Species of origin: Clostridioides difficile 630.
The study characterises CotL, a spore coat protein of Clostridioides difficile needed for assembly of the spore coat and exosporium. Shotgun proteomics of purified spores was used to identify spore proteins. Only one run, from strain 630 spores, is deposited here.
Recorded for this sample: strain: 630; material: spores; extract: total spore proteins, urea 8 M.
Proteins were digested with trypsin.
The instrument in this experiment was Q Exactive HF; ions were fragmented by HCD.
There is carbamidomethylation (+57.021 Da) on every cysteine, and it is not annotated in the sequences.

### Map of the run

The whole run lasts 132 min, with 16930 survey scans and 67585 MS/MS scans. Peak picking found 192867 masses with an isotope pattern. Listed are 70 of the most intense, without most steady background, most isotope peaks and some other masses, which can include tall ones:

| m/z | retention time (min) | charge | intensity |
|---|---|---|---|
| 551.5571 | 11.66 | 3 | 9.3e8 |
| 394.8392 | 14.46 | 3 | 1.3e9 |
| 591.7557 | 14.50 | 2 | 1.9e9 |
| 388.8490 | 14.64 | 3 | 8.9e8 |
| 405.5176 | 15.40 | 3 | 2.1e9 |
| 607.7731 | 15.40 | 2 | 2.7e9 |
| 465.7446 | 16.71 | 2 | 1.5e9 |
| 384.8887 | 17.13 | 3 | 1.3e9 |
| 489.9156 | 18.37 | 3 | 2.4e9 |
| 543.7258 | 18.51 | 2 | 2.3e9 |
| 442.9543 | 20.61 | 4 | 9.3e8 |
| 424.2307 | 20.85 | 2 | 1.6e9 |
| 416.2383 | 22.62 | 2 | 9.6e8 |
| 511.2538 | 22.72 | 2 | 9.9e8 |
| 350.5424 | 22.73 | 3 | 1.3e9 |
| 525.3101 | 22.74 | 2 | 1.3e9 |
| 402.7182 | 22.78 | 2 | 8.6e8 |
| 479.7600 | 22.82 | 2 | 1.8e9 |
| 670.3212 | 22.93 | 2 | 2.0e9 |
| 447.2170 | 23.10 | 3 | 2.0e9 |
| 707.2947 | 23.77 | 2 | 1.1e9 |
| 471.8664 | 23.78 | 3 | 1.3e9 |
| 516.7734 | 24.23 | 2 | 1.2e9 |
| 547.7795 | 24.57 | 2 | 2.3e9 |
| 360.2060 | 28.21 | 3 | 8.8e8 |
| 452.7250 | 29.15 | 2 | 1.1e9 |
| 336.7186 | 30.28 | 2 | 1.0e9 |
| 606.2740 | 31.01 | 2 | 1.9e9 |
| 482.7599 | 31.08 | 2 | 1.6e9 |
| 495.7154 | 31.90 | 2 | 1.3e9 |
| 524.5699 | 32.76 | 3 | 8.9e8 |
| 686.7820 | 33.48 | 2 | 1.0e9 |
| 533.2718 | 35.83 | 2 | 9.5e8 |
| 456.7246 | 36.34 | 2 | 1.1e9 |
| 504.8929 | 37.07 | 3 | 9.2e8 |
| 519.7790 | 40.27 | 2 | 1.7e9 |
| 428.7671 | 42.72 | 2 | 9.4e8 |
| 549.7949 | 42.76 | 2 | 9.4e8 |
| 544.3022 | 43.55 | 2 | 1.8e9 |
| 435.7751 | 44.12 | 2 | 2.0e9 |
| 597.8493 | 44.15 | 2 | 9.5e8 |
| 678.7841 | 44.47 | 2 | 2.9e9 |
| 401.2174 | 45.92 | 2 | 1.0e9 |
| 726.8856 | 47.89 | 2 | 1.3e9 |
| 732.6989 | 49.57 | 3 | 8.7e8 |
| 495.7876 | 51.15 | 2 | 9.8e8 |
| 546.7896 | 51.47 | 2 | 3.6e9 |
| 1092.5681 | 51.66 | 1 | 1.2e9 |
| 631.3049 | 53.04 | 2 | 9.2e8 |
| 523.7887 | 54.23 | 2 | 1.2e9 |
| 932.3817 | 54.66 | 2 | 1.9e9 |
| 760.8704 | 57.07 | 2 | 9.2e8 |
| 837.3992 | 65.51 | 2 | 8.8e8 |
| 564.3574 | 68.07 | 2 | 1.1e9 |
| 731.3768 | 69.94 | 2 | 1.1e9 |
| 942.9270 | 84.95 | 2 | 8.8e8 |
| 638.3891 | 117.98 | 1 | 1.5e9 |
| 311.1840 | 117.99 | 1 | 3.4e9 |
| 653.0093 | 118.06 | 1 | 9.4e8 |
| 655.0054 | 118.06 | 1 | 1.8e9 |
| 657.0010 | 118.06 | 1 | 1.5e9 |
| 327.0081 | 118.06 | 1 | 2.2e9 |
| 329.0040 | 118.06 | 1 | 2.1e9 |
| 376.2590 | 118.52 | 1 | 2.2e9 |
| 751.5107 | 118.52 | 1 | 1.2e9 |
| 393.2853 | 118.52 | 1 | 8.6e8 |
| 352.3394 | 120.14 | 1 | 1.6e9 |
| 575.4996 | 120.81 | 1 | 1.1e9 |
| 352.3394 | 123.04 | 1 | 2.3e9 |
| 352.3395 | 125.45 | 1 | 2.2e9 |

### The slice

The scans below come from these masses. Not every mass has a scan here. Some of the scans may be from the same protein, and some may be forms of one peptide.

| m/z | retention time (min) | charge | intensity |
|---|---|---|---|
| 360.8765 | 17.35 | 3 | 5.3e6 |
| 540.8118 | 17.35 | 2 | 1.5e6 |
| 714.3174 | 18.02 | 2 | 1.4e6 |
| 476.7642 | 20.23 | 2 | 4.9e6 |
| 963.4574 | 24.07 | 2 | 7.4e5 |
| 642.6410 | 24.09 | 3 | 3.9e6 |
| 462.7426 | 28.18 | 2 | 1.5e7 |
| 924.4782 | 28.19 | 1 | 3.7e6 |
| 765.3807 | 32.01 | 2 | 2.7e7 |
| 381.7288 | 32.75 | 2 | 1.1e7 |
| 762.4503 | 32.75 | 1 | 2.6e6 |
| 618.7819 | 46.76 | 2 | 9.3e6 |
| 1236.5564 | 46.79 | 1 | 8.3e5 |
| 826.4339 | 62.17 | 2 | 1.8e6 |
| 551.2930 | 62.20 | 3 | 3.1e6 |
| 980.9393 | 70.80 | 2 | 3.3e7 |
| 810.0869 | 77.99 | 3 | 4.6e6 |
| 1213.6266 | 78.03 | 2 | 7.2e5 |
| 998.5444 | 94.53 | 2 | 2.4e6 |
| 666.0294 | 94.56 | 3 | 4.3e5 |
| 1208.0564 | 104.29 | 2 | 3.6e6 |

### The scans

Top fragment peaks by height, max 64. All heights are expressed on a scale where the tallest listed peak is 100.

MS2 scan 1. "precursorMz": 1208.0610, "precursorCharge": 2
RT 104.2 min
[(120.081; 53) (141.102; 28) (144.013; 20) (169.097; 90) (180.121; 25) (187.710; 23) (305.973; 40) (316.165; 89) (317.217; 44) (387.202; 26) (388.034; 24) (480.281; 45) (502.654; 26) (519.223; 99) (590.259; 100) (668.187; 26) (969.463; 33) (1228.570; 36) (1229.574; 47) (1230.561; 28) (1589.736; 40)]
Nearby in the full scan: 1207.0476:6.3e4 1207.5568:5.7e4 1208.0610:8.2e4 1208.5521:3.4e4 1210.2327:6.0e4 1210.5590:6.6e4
Annotation: nothing assigned
Best match: no reliable match

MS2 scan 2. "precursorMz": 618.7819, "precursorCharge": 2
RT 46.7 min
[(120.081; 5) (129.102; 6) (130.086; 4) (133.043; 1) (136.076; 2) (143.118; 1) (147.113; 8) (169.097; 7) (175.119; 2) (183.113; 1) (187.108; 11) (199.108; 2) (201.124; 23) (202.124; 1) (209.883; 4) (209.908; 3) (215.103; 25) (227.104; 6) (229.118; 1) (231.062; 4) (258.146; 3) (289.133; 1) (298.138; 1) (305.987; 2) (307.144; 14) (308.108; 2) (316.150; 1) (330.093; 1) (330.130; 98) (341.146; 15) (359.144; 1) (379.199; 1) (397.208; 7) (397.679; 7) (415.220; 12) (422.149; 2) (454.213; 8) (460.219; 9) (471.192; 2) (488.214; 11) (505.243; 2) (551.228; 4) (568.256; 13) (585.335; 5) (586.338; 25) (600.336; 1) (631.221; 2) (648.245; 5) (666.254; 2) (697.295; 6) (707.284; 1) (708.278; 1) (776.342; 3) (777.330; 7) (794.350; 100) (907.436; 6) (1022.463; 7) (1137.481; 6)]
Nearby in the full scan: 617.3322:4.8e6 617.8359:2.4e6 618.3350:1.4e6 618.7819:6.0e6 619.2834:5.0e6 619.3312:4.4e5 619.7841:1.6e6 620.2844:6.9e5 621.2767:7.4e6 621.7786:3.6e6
Annotation: y1 +K at 147.113, y2 +C at 307.144, y3 +F at 454.213, y4 +N at 568.256, y5 +E at 697.295, y6 +P at 794.350, y6^2+ at 397.679, y7 +I at 907.436, y8 +D at 1022.463, y9 +D at 1137.481, b2 +VD at 215.103, b3 +D at 330.130, y1-H2O at 129.102, y1-NH3 at 130.086, y2-H2O at 289.133, y4-NH3 at 551.228, y6-H2O at 776.342, y6-NH3 at 777.330, a2 at 187.108, internal PE-CO at 199.108, internal DI-CO at 201.124, internal PE at 227.104, internal DI at 229.118, internal DD at 231.062, internal FC at 308.108, internal PEN at 341.146, internal NFC at 422.149, internal PENF at 488.214, internal PENFC at 648.245, immonium F at 120.081, immonium C(cam) at 133.043
Best match: VDDIPENFCK [0.99]
From: Bifunctional carbon monoxide dehydrogenase/acetyl-CoA synthase, accessory protein (CD630_07170, Q189R3)

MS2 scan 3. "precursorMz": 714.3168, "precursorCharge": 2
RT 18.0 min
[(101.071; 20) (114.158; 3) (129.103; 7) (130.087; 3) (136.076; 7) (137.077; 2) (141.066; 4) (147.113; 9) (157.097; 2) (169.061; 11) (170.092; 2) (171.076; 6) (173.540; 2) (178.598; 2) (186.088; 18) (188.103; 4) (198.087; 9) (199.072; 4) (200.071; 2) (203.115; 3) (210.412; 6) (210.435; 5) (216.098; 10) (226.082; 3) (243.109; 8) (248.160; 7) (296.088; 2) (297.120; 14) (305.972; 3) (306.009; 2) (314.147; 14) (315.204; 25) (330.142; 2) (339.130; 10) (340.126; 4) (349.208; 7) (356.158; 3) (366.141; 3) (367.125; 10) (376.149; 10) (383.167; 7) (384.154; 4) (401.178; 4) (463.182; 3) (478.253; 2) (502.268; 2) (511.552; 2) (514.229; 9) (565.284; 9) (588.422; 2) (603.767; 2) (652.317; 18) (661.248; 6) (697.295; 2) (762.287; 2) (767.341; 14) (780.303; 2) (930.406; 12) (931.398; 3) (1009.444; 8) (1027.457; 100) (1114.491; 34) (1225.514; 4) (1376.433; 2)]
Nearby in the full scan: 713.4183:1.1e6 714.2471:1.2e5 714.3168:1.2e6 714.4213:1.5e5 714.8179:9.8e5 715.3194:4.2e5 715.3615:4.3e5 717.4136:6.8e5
Annotation: y1 +K at 147.113, y2 +T at 248.160, y3 +T at 349.208, y4 +E at 478.253, y5 +S at 565.284, y6 +S at 652.317, y7 +D at 767.341, y8 +Y at 930.406, y9 +P at 1027.457, y9^2+ at 514.229, y10 +S at 1114.491, b2 +AN at 186.088, b3 +Q at 314.147, b4 +S at 401.178, y1-H2O at 129.103, y1-NH3 at 130.087, y9-H2O at 1009.444, y11-NH3 at 1225.514, b2-NH3 at 169.061, b3-NH3 at 297.120, b4-H2O at 383.167, b4-NH3 at 384.154, internal QS-CO at 188.103, internal QS-H2O at 198.087, internal QS at 216.098, internal NQ at 243.109, internal NQS at 330.142, internal PYD at 376.149, internal SPYD at 463.182, immonium Q at 101.071, immonium Y at 136.076, immonium Y iso1 at 137.077
Best match: ANQSPYDSSETTK [0.99]
From: Bifunctional carbon monoxide dehydrogenase/acetyl-CoA synthase, accessory protein (CD630_07170, Q189R3)

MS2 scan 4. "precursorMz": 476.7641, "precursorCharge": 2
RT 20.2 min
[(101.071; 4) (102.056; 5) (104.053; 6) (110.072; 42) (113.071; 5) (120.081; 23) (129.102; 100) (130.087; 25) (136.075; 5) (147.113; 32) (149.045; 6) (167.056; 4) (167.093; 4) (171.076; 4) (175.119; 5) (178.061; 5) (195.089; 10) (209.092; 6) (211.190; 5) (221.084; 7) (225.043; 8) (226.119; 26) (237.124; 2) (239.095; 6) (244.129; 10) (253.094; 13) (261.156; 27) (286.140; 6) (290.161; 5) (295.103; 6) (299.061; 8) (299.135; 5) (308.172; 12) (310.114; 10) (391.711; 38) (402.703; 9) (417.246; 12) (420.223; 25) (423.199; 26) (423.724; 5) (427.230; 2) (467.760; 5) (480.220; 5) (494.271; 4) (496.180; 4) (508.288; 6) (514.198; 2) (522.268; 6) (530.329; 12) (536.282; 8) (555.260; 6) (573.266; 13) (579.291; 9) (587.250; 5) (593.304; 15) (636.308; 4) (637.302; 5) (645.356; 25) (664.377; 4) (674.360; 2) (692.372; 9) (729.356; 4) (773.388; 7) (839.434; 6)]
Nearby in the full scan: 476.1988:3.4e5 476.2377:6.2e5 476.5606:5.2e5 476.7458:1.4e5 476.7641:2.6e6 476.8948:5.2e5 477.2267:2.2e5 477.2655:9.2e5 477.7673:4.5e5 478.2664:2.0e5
Annotation: y1 +K at 147.113, y2 +N at 261.156, y4 +GV at 417.246, y5 +I at 530.329, y6 +D at 645.356, y7^2+ +H at 391.711, y8 +G at 839.434, y8^2+ at 420.223, b3 +LGH at 308.172, b4 +D at 423.199, b5 +I at 536.282, b6 +G at 593.304, b7 +V at 692.372, y1-H2O at 129.102, y1-NH3 at 130.087, y2-NH3 at 244.129, b3-H2O at 290.161, b7-H2O at 674.360, a5 at 508.288, a7 at 664.377, precursor-H2O^2+ at 467.760, internal GH-CO at 167.093, internal GH at 195.089, internal HD at 253.094, internal DIG at 286.140, internal GHD at 310.114, immonium H at 110.072
Best match: LGHDIGVNK [0.99]
From: Bifunctional carbon monoxide dehydrogenase/acetyl-CoA synthase, accessory protein (CD630_07170, Q189R3)

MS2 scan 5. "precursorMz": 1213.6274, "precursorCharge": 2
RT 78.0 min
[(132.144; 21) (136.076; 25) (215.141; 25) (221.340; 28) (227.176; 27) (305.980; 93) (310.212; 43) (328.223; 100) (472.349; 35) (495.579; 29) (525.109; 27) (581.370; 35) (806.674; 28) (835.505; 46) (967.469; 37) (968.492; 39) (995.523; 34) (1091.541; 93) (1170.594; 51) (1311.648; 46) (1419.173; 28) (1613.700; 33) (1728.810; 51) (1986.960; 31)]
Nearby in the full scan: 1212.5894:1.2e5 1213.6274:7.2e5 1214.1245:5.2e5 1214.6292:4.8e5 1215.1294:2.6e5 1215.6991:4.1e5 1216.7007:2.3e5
Annotation: y4 at 472.349, y7 +PEH at 835.505, y11 at 1311.648, y16 at 1728.810, b2 +LL at 227.176, b3 +T at 328.223, y21-H2O^2+ at 1091.541, b3-H2O at 310.212, b6-H2O at 581.370, internal LT at 215.141
Best match: LLTLGTVDSGGTGCVCPEHVLLK [0.90]
From: Bifunctional carbon monoxide dehydrogenase/acetyl-CoA synthase, accessory protein (CD630_07170, Q189R3)

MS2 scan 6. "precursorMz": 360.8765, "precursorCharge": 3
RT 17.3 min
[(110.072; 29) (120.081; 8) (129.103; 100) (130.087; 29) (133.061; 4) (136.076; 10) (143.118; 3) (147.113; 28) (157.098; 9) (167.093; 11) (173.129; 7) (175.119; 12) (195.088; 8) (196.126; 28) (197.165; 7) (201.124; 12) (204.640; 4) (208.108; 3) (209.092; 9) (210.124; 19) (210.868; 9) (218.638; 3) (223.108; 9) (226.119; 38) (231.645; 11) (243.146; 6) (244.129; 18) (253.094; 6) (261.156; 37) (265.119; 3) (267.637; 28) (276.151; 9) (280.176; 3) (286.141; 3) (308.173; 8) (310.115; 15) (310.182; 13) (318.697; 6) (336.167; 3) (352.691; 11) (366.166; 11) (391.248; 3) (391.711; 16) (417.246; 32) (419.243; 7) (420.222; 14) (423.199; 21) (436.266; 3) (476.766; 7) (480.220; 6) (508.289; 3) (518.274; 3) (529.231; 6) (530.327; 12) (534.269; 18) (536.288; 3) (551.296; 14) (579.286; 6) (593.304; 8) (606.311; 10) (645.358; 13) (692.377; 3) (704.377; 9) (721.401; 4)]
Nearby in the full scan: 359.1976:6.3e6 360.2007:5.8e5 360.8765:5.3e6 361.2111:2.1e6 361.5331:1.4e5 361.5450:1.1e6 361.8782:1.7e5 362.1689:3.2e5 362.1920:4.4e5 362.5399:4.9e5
Compared with scan 4, this peptide measures about 128.09 Da heavier. Shared peaks include scan 4's y1, y2, y4, y5, y6, y7^2+ and y8^2+. Shifted by that mass: scan 4's b3 to 436.266 (b4 here), b4 to 551.296 (b5 here), b6 to 721.401 (b7 here).
Annotation: y1 +K at 147.113, y2 +N at 261.156, y4 +GV at 417.246, y5 +I at 530.327, y6 +D at 645.358, y7^2+ +H at 391.711, y8^2+ +G at 420.222, y9^2+ +L at 476.766, b4 at 436.266, b4^2+ at 218.638, b5 +D at 551.296, b5^2+ at 276.151, b7 +IG at 721.401, y1-H2O at 129.103, y1-NH3 at 130.087, y2-H2O at 243.146, y2-NH3 at 244.129, b4-NH3 at 419.243, b4-NH3^2+ at 210.124, b5-NH3 at 534.269, b5-NH3^2+ at 267.637, b7-NH3 at 704.377, b7-NH3^2+ at 352.691, internal GV at 157.098, internal GH-CO at 167.093, internal GH at 195.088, internal HD at 253.094, internal DIG at 286.141, internal LGH at 308.173, internal GHD at 310.115, internal LGHD at 423.199, immonium H at 110.072
Best match: KLGHDIGVNK [0.99]
From: Bifunctional carbon monoxide dehydrogenase/acetyl-CoA synthase, accessory protein (CD630_07170, Q189R3)

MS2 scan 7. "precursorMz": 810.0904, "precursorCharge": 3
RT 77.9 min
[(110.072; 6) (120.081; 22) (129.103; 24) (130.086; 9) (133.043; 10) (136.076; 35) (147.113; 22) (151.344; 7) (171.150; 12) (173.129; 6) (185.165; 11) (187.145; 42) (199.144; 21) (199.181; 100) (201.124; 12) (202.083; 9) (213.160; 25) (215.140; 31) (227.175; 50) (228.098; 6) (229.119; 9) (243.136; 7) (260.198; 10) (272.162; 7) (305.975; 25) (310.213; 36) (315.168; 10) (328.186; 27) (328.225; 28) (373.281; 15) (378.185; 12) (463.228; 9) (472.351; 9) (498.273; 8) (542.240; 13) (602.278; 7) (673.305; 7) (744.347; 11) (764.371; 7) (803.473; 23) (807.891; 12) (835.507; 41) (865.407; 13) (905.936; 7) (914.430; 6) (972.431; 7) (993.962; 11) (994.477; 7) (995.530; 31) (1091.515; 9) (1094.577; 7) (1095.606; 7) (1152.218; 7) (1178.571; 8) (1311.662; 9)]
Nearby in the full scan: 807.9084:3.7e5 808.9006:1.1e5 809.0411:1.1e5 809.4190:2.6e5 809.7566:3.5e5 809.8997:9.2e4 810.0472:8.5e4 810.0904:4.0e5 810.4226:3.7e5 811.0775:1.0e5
Annotation: y1 +K at 147.113, y2 +L at 260.198, y3 +L at 373.281, y3^2+ at 187.145, y4 +V at 472.351, y7 +PEH at 835.507, y8 +C at 995.530, y8^2+ at 498.273, y11 +GCV at 1311.662, y17^2+ at 914.430, b2 +LL at 227.175, b3 +T at 328.225, y1-H2O at 129.103, y1-NH3 at 130.086, y17-NH3^2+ at 905.936, b3-H2O at 310.213, a2 at 199.181, internal TV-CO at 173.129, internal VL-CO at 185.165, internal TV at 201.124, internal SGG at 202.083, internal VL at 213.160, internal LT at 215.140, internal TLG at 272.162, internal PEHV at 463.228, immonium H at 110.072, immonium C(cam) at 133.043
Best match: LLTLGTVDSGGTGCVCPEHVLLK isolated at M+2 [0.90]
From: Bifunctional carbon monoxide dehydrogenase/acetyl-CoA synthase, accessory protein (CD630_07170, Q189R3)

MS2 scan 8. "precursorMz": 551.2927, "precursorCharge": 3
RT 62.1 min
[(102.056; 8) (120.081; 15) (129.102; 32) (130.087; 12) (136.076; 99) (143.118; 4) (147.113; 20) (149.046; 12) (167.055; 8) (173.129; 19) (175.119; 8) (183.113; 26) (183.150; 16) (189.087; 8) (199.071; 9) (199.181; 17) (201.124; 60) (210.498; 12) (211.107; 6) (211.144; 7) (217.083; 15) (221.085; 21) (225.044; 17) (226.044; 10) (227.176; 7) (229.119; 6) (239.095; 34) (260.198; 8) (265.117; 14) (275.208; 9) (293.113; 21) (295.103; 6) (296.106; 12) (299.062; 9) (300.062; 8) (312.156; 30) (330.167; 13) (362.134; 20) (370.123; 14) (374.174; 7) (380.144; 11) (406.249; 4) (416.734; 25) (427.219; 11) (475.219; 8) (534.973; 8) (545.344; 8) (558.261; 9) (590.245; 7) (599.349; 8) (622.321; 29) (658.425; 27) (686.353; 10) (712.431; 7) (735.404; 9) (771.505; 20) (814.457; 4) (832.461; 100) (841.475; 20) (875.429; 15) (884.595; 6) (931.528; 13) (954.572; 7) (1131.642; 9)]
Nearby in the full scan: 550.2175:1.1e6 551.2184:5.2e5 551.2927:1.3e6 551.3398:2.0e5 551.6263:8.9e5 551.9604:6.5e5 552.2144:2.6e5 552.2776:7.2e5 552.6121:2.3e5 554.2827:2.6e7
Annotation: y1 +K at 147.113, y2 +K at 275.208, y3 +M at 406.249, y5 +SE at 622.321, y6 +I at 735.404, y7 +P at 832.461, y7^2+ at 416.734, y8 +V at 931.528, y10 +SI at 1131.642, b2 +EV at 229.119, y1-H2O at 129.102, y1-NH3 at 130.087, y7-H2O at 814.457, b2-H2O at 211.107, b3-H2O at 374.174, b5-H2O at 590.245, a1 at 102.056, a2 at 201.124, internal PI-CO at 183.150, internal ES-CO at 189.087, internal ES-H2O at 199.071, internal PI at 211.144, internal ES at 217.083, internal YE-CO at 265.117, internal YE at 293.113, internal ESI-H2O at 312.156, internal ESI at 330.167, internal YES-H2O at 362.134, internal YES at 380.144, internal PISE at 427.219, internal PISEM at 558.261, internal PISEMK at 686.353, immonium Y at 136.076
Best match: EVYESIVPISEMKK [0.99]
From: Bifunctional carbon monoxide dehydrogenase/acetyl-CoA synthase, accessory protein (CD630_07170, Q189R3)

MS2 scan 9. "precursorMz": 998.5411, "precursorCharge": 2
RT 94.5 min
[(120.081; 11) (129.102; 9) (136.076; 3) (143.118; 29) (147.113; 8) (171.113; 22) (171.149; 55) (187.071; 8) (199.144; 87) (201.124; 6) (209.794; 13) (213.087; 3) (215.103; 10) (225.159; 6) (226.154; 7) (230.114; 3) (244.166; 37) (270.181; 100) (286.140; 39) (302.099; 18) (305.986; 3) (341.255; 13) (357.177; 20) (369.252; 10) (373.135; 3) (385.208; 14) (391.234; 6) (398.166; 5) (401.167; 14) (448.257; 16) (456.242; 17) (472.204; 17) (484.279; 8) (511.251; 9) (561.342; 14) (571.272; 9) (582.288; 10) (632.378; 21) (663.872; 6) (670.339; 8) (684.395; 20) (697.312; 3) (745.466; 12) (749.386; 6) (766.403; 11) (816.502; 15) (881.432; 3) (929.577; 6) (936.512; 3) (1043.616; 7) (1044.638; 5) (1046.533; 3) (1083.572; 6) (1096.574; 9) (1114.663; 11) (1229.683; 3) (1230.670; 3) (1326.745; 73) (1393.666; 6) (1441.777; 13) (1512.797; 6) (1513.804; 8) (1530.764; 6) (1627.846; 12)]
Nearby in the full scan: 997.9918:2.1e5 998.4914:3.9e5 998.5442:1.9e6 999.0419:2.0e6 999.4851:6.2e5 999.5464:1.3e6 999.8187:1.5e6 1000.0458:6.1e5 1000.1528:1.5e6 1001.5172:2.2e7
Annotation: y1 +K at 147.113, y2 +P at 244.166, y3 +F at 391.234, y4 +G at 448.257, y5 +L at 561.342, y6 +A at 632.378, y7 +L at 745.466, y8 +A at 816.502, y9 +L at 929.577, y10 +N at 1043.616, y11 +A at 1114.663, y12 +D at 1229.683, y13 +P at 1326.745, y13^2+ at 663.872, y14 +D at 1441.777, y15 +A at 1512.797, y16 +D at 1627.846, b2 +VV at 199.144, b3 +A at 270.181, b4 +V at 369.252, b5 +D at 484.279, b7 +AD at 670.339, y1-H2O at 129.102, y2-H2O at 226.154, b8-H2O at 749.386, a2 at 171.149, a4 at 341.255, internal VA-CO at 143.118, internal VA at 171.113, internal DA at 187.071, internal DP at 213.087, internal VD at 215.103, internal AVD at 286.140, internal DAD at 302.099, internal AVDA at 357.177, internal VAVD at 385.208, internal PDAN at 398.166, internal VDAD at 401.167, internal PDANL at 511.251, internal PDANLA at 582.288, immonium F at 120.081, y15 iso1 at 1513.804
Best match: VVAVDADPDANLALALGFPK [0.99]
From: Bifunctional carbon monoxide dehydrogenase/acetyl-CoA synthase, accessory protein (CD630_07170, Q189R3)

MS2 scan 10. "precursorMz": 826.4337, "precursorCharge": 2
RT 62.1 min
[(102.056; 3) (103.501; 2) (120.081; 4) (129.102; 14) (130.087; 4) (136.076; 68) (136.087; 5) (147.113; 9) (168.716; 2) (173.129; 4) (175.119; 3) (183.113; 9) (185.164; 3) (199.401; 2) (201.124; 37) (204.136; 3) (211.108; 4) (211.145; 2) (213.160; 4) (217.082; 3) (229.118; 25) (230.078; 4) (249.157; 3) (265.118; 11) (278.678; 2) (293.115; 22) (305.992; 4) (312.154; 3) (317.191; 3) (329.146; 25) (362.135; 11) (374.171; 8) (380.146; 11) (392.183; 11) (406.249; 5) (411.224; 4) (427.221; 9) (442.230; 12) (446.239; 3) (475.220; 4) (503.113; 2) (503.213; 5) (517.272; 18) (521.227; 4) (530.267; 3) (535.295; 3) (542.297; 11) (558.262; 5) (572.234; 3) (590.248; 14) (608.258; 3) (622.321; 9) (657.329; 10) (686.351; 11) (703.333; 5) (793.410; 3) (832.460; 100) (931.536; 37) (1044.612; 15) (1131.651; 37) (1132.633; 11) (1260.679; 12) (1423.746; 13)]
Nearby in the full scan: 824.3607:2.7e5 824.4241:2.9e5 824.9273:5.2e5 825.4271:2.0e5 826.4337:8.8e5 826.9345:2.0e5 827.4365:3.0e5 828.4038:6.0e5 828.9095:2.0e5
Same neutral mass as scan 8, at another charge and at about the same time. Shared peaks include that scan's b2, y1, y3, y5, y7, y8 and y10.
Annotation: y1 +K at 147.113, y3 +MK at 406.249, y4 +E at 535.295, y5 +S at 622.321, y7 +PI at 832.460, y8 +V at 931.536, y9 +I at 1044.612, y10 +S at 1131.651, y11 +E at 1260.679, y12 +Y at 1423.746, b2 +EV at 229.118, b3 +Y at 392.183, b4 +E at 521.227, b5 +S at 608.258, y1-H2O at 129.102, y1-NH3 at 130.087, y4-H2O at 517.272, b2-H2O at 211.108, b3-H2O at 374.171, b4-H2O at 503.213, b5-H2O at 590.248, b6-H2O at 703.333, a1 at 102.056, a2 at 201.124, internal IV-CO at 185.164, internal PI at 211.145, internal IV at 213.160, internal ES at 217.082, internal YE-CO at 265.118, internal YE at 293.115, internal YES-H2O at 362.135, internal YES at 380.146, internal PISE at 427.221, internal PISEM at 558.262, internal PISEMK at 686.351, immonium Y at 136.076
Best match: EVYESIVPISEMKK [0.99]
From: Bifunctional carbon monoxide dehydrogenase/acetyl-CoA synthase, accessory protein (CD630_07170, Q189R3)

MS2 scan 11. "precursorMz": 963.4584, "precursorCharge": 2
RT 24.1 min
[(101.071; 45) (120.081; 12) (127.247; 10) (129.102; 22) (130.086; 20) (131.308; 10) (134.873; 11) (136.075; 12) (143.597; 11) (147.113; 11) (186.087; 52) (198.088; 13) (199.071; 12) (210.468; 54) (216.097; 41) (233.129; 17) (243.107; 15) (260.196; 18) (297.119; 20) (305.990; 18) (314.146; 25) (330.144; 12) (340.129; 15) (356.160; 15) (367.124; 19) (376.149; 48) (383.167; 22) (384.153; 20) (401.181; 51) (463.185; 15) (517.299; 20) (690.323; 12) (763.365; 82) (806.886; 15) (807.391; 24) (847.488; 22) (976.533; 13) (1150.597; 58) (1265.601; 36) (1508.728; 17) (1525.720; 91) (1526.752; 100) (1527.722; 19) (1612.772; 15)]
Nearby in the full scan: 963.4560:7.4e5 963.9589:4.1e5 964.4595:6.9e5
Relative to scan 3, the neutral mass is about 498.28 Da heavier. The peaks in common include scan 3's b2, b3, b4 and y1. Shifted by that mass, divided by the ion's charge: scan 3's y3 to 847.488 (y7 here), y4 to 976.533 (y8 here), y6 to 1150.597 (y10 here), y9 to 1525.720 (y13 here), y9^2+ to 763.365 (y13^2+ here).
Annotation: y1 +K at 147.113, y2 +I at 260.196, y4 +EQ at 517.299, y7 +TTK at 847.488, y8 +E at 976.533, y10 +SS at 1150.597, y13 +PYD at 1525.720, y13^2+ at 763.365, y14 +S at 1612.772, y14^2+ at 806.886, b2 +AN at 186.087, b3 +Q at 314.146, b4 +S at 401.181, y1-H2O at 129.102, y1-NH3 at 130.086, y13-NH3 at 1508.728, b3-NH3 at 297.119, b4-H2O at 383.167, b4-NH3 at 384.153, internal QS-H2O at 198.088, internal QS at 216.097, internal NQ at 243.107, internal PYD at 376.149, internal SPYD at 463.185, immonium Q at 101.071, immonium Y at 136.075, y14^2+ iso1 at 807.391
Best match: ANQSPYDSSETTKEQIK [0.99]
From: Bifunctional carbon monoxide dehydrogenase/acetyl-CoA synthase, accessory protein (CD630_07170, Q189R3)

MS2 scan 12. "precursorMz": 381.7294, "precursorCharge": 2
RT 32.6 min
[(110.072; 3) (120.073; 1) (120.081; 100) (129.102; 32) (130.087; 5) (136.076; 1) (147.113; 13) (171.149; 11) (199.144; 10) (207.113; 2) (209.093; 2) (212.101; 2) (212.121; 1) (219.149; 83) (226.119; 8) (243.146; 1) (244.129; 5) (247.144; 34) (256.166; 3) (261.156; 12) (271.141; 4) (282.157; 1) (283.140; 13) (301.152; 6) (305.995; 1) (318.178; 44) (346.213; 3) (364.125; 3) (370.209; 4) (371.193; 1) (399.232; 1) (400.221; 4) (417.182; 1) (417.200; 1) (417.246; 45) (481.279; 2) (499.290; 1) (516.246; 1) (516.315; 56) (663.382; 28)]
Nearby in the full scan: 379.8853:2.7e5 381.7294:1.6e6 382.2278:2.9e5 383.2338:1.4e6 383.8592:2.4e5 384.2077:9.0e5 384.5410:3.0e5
Annotation: y1 +K at 147.113, y2 +N at 261.156, y3 +G at 318.178, y4 +V at 417.246, y5 +V at 516.315, y6 +F at 663.382, b2 +VF at 247.144, b3 +V at 346.213, y1-H2O at 129.102, y1-NH3 at 130.087, y2-H2O at 243.146, y2-NH3 at 244.129, y3-NH3 at 301.152, y4-NH3 at 400.221, y5-NH3 at 499.290, a2 at 219.149, internal VV-CO at 171.149, internal VV at 199.144, internal VVG at 256.166, internal VGN at 271.141, internal VVGN at 370.209, immonium F at 120.081
Best match: VFVVGNK [0.99]
From: Bifunctional carbon monoxide dehydrogenase/acetyl-CoA synthase, accessory protein (CD630_07170, Q189R3)

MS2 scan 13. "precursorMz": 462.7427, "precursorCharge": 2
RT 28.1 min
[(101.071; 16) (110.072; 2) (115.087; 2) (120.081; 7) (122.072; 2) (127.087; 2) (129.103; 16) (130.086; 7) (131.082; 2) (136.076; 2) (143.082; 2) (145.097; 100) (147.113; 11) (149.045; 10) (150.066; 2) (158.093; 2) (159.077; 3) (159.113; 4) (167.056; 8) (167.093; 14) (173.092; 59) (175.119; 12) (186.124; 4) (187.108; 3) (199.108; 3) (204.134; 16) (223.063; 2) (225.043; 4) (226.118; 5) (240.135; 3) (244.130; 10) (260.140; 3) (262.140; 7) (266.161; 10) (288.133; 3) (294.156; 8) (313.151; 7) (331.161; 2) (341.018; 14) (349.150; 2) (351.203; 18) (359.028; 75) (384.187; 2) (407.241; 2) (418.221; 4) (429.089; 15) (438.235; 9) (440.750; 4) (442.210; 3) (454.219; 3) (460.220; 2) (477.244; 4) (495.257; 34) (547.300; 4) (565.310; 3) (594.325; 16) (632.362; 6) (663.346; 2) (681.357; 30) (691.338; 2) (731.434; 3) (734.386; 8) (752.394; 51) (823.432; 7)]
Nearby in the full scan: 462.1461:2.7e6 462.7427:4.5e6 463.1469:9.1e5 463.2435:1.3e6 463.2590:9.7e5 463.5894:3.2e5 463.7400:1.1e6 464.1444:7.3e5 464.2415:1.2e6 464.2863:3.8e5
Annotation: y1 +K at 147.113, y2 +G at 204.134, y3 +F at 351.203, y4 +S at 438.235, y5 +G at 495.257, y6 +V at 594.325, y7 +S at 681.357, y8 +A at 752.394, y9 +A at 823.432, b2 +TA at 173.092, b3 +A at 244.130, b4 +S at 331.161, y1-H2O at 129.103, y1-NH3 at 130.086, y2-H2O at 186.124, y2-NH3 at 187.108, y5-H2O at 477.244, y7-H2O at 663.346, y8-H2O at 734.386, b3-H2O at 226.118, b4-H2O at 313.151, a2 at 145.097, internal AA-CO at 115.087, internal AS-CO at 131.082, internal AA at 143.082, internal AS at 159.077, internal GSFG at 349.150, immonium F at 120.081
Best match: TAASVGSFGK [0.99]
From: Bifunctional carbon monoxide dehydrogenase/acetyl-CoA synthase, accessory protein (CD630_07170, Q189R3)

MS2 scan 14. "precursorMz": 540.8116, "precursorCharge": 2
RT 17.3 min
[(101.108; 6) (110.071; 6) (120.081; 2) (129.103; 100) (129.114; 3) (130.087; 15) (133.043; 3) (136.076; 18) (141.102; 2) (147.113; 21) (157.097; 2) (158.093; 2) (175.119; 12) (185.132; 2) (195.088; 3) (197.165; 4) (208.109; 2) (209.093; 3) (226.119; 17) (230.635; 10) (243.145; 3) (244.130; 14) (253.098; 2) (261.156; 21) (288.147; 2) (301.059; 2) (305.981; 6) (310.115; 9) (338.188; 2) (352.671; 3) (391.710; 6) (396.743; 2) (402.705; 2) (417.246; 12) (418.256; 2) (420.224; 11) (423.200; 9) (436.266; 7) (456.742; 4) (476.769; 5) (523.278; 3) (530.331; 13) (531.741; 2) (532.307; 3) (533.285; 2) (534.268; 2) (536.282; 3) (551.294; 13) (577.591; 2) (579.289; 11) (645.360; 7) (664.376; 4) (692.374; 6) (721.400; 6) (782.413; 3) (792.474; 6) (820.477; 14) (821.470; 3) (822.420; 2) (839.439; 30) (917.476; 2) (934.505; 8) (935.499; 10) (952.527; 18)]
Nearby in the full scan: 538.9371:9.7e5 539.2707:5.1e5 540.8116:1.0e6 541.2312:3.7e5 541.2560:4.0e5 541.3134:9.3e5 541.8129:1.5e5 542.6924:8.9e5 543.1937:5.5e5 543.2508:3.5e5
The same neutral mass as scan 6, at another charge and at about the same time. The peaks in common include scan 6's y1, y2, y4, y5, y6, y7^2+, y8^2+ and y9^2+.
Annotation: y1 +K at 147.113, y2 +N at 261.156, y4 +GV at 417.246, y5 +I at 530.331, y6 +D at 645.360, y7 +H at 782.413, y7^2+ at 391.710, y8 +G at 839.439, y8^2+ at 420.224, y9 +L at 952.527, y9^2+ at 476.769, b4 at 436.266, b5 +D at 551.294, b6 +I at 664.376, b7 +G at 721.400, b8 +V at 820.477, b9 +N at 934.505, y1-H2O at 129.103, y1-NH3 at 130.087, y2-H2O at 243.145, y2-NH3 at 244.130, y8-NH3 at 822.420, y9-NH3 at 935.499, b4-H2O at 418.256, b5-H2O at 533.285, b5-NH3 at 534.268, b9-NH3 at 917.476, a1 at 101.108, a8 at 792.474, precursor-NH3^2+ at 532.307, internal GV at 157.097, internal GH at 195.088, internal GHD at 310.115, internal LGHD at 423.200, immonium H at 110.071
Best match: KLGHDIGVNK [0.99]
From: Bifunctional carbon monoxide dehydrogenase/acetyl-CoA synthase, accessory protein (CD630_07170, Q189R3)

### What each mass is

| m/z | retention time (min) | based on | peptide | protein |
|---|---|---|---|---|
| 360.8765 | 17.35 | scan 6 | KLGHDIGVNK | Bifunctional carbon monoxide dehydrogenase/acetyl-CoA synthase, accessory protein (Q189R3) |
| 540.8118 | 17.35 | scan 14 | KLGHDIGVNK | Bifunctional carbon monoxide dehydrogenase/acetyl-CoA synthase, accessory protein (Q189R3) |
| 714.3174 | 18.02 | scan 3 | ANQSPYDSSETTK | Bifunctional carbon monoxide dehydrogenase/acetyl-CoA synthase, accessory protein (Q189R3) |
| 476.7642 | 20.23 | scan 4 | LGHDIGVNK | Bifunctional carbon monoxide dehydrogenase/acetyl-CoA synthase, accessory protein (Q189R3) |
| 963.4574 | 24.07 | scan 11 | ANQSPYDSSETTKEQIK | Bifunctional carbon monoxide dehydrogenase/acetyl-CoA synthase, accessory protein (Q189R3) |
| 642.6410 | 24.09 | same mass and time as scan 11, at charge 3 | ANQSPYDSSETTKEQIK | Bifunctional carbon monoxide dehydrogenase/acetyl-CoA synthase, accessory protein (Q189R3) |
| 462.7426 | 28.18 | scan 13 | TAASVGSFGK | Bifunctional carbon monoxide dehydrogenase/acetyl-CoA synthase, accessory protein (Q189R3) |
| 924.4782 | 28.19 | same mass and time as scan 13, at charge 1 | TAASVGSFGK | Bifunctional carbon monoxide dehydrogenase/acetyl-CoA synthase, accessory protein (Q189R3) |
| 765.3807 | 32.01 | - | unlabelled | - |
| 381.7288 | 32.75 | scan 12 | VFVVGNK | Bifunctional carbon monoxide dehydrogenase/acetyl-CoA synthase, accessory protein (Q189R3) |
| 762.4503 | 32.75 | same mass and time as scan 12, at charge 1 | VFVVGNK | Bifunctional carbon monoxide dehydrogenase/acetyl-CoA synthase, accessory protein (Q189R3) |
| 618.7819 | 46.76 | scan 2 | VDDIPENFCK | Bifunctional carbon monoxide dehydrogenase/acetyl-CoA synthase, accessory protein (Q189R3) |
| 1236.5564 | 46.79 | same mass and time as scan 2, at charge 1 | VDDIPENFCK | Bifunctional carbon monoxide dehydrogenase/acetyl-CoA synthase, accessory protein (Q189R3) |
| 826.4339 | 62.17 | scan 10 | EVYESIVPISEMKK | Bifunctional carbon monoxide dehydrogenase/acetyl-CoA synthase, accessory protein (Q189R3) |
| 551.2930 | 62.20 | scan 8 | EVYESIVPISEMKK | Bifunctional carbon monoxide dehydrogenase/acetyl-CoA synthase, accessory protein (Q189R3) |
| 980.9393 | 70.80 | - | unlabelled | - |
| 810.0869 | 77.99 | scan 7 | LLTLGTVDSGGTGCVCPEHVLLK isolated at M+2 | Bifunctional carbon monoxide dehydrogenase/acetyl-CoA synthase, accessory protein (Q189R3) |
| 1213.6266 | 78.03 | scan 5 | LLTLGTVDSGGTGCVCPEHVLLK | Bifunctional carbon monoxide dehydrogenase/acetyl-CoA synthase, accessory protein (Q189R3) |
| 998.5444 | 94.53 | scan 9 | VVAVDADPDANLALALGFPK | Bifunctional carbon monoxide dehydrogenase/acetyl-CoA synthase, accessory protein (Q189R3) |
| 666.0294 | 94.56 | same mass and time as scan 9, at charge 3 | VVAVDADPDANLALALGFPK | Bifunctional carbon monoxide dehydrogenase/acetyl-CoA synthase, accessory protein (Q189R3) |
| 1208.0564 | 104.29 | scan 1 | unlabelled | - |

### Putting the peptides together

- Scans 2, 3, 4, 5, 6, 7, 8, 9, 10, 11, 12, 13 and 14: 10 peptides of Bifunctional carbon monoxide dehydrogenase/acetyl-CoA synthase, accessory protein (CD630_07170, Q189R3). These scans cover residues 31-64, 70-79, 87-96, 103-125, 180-196 and 231-247 of its 259 residues.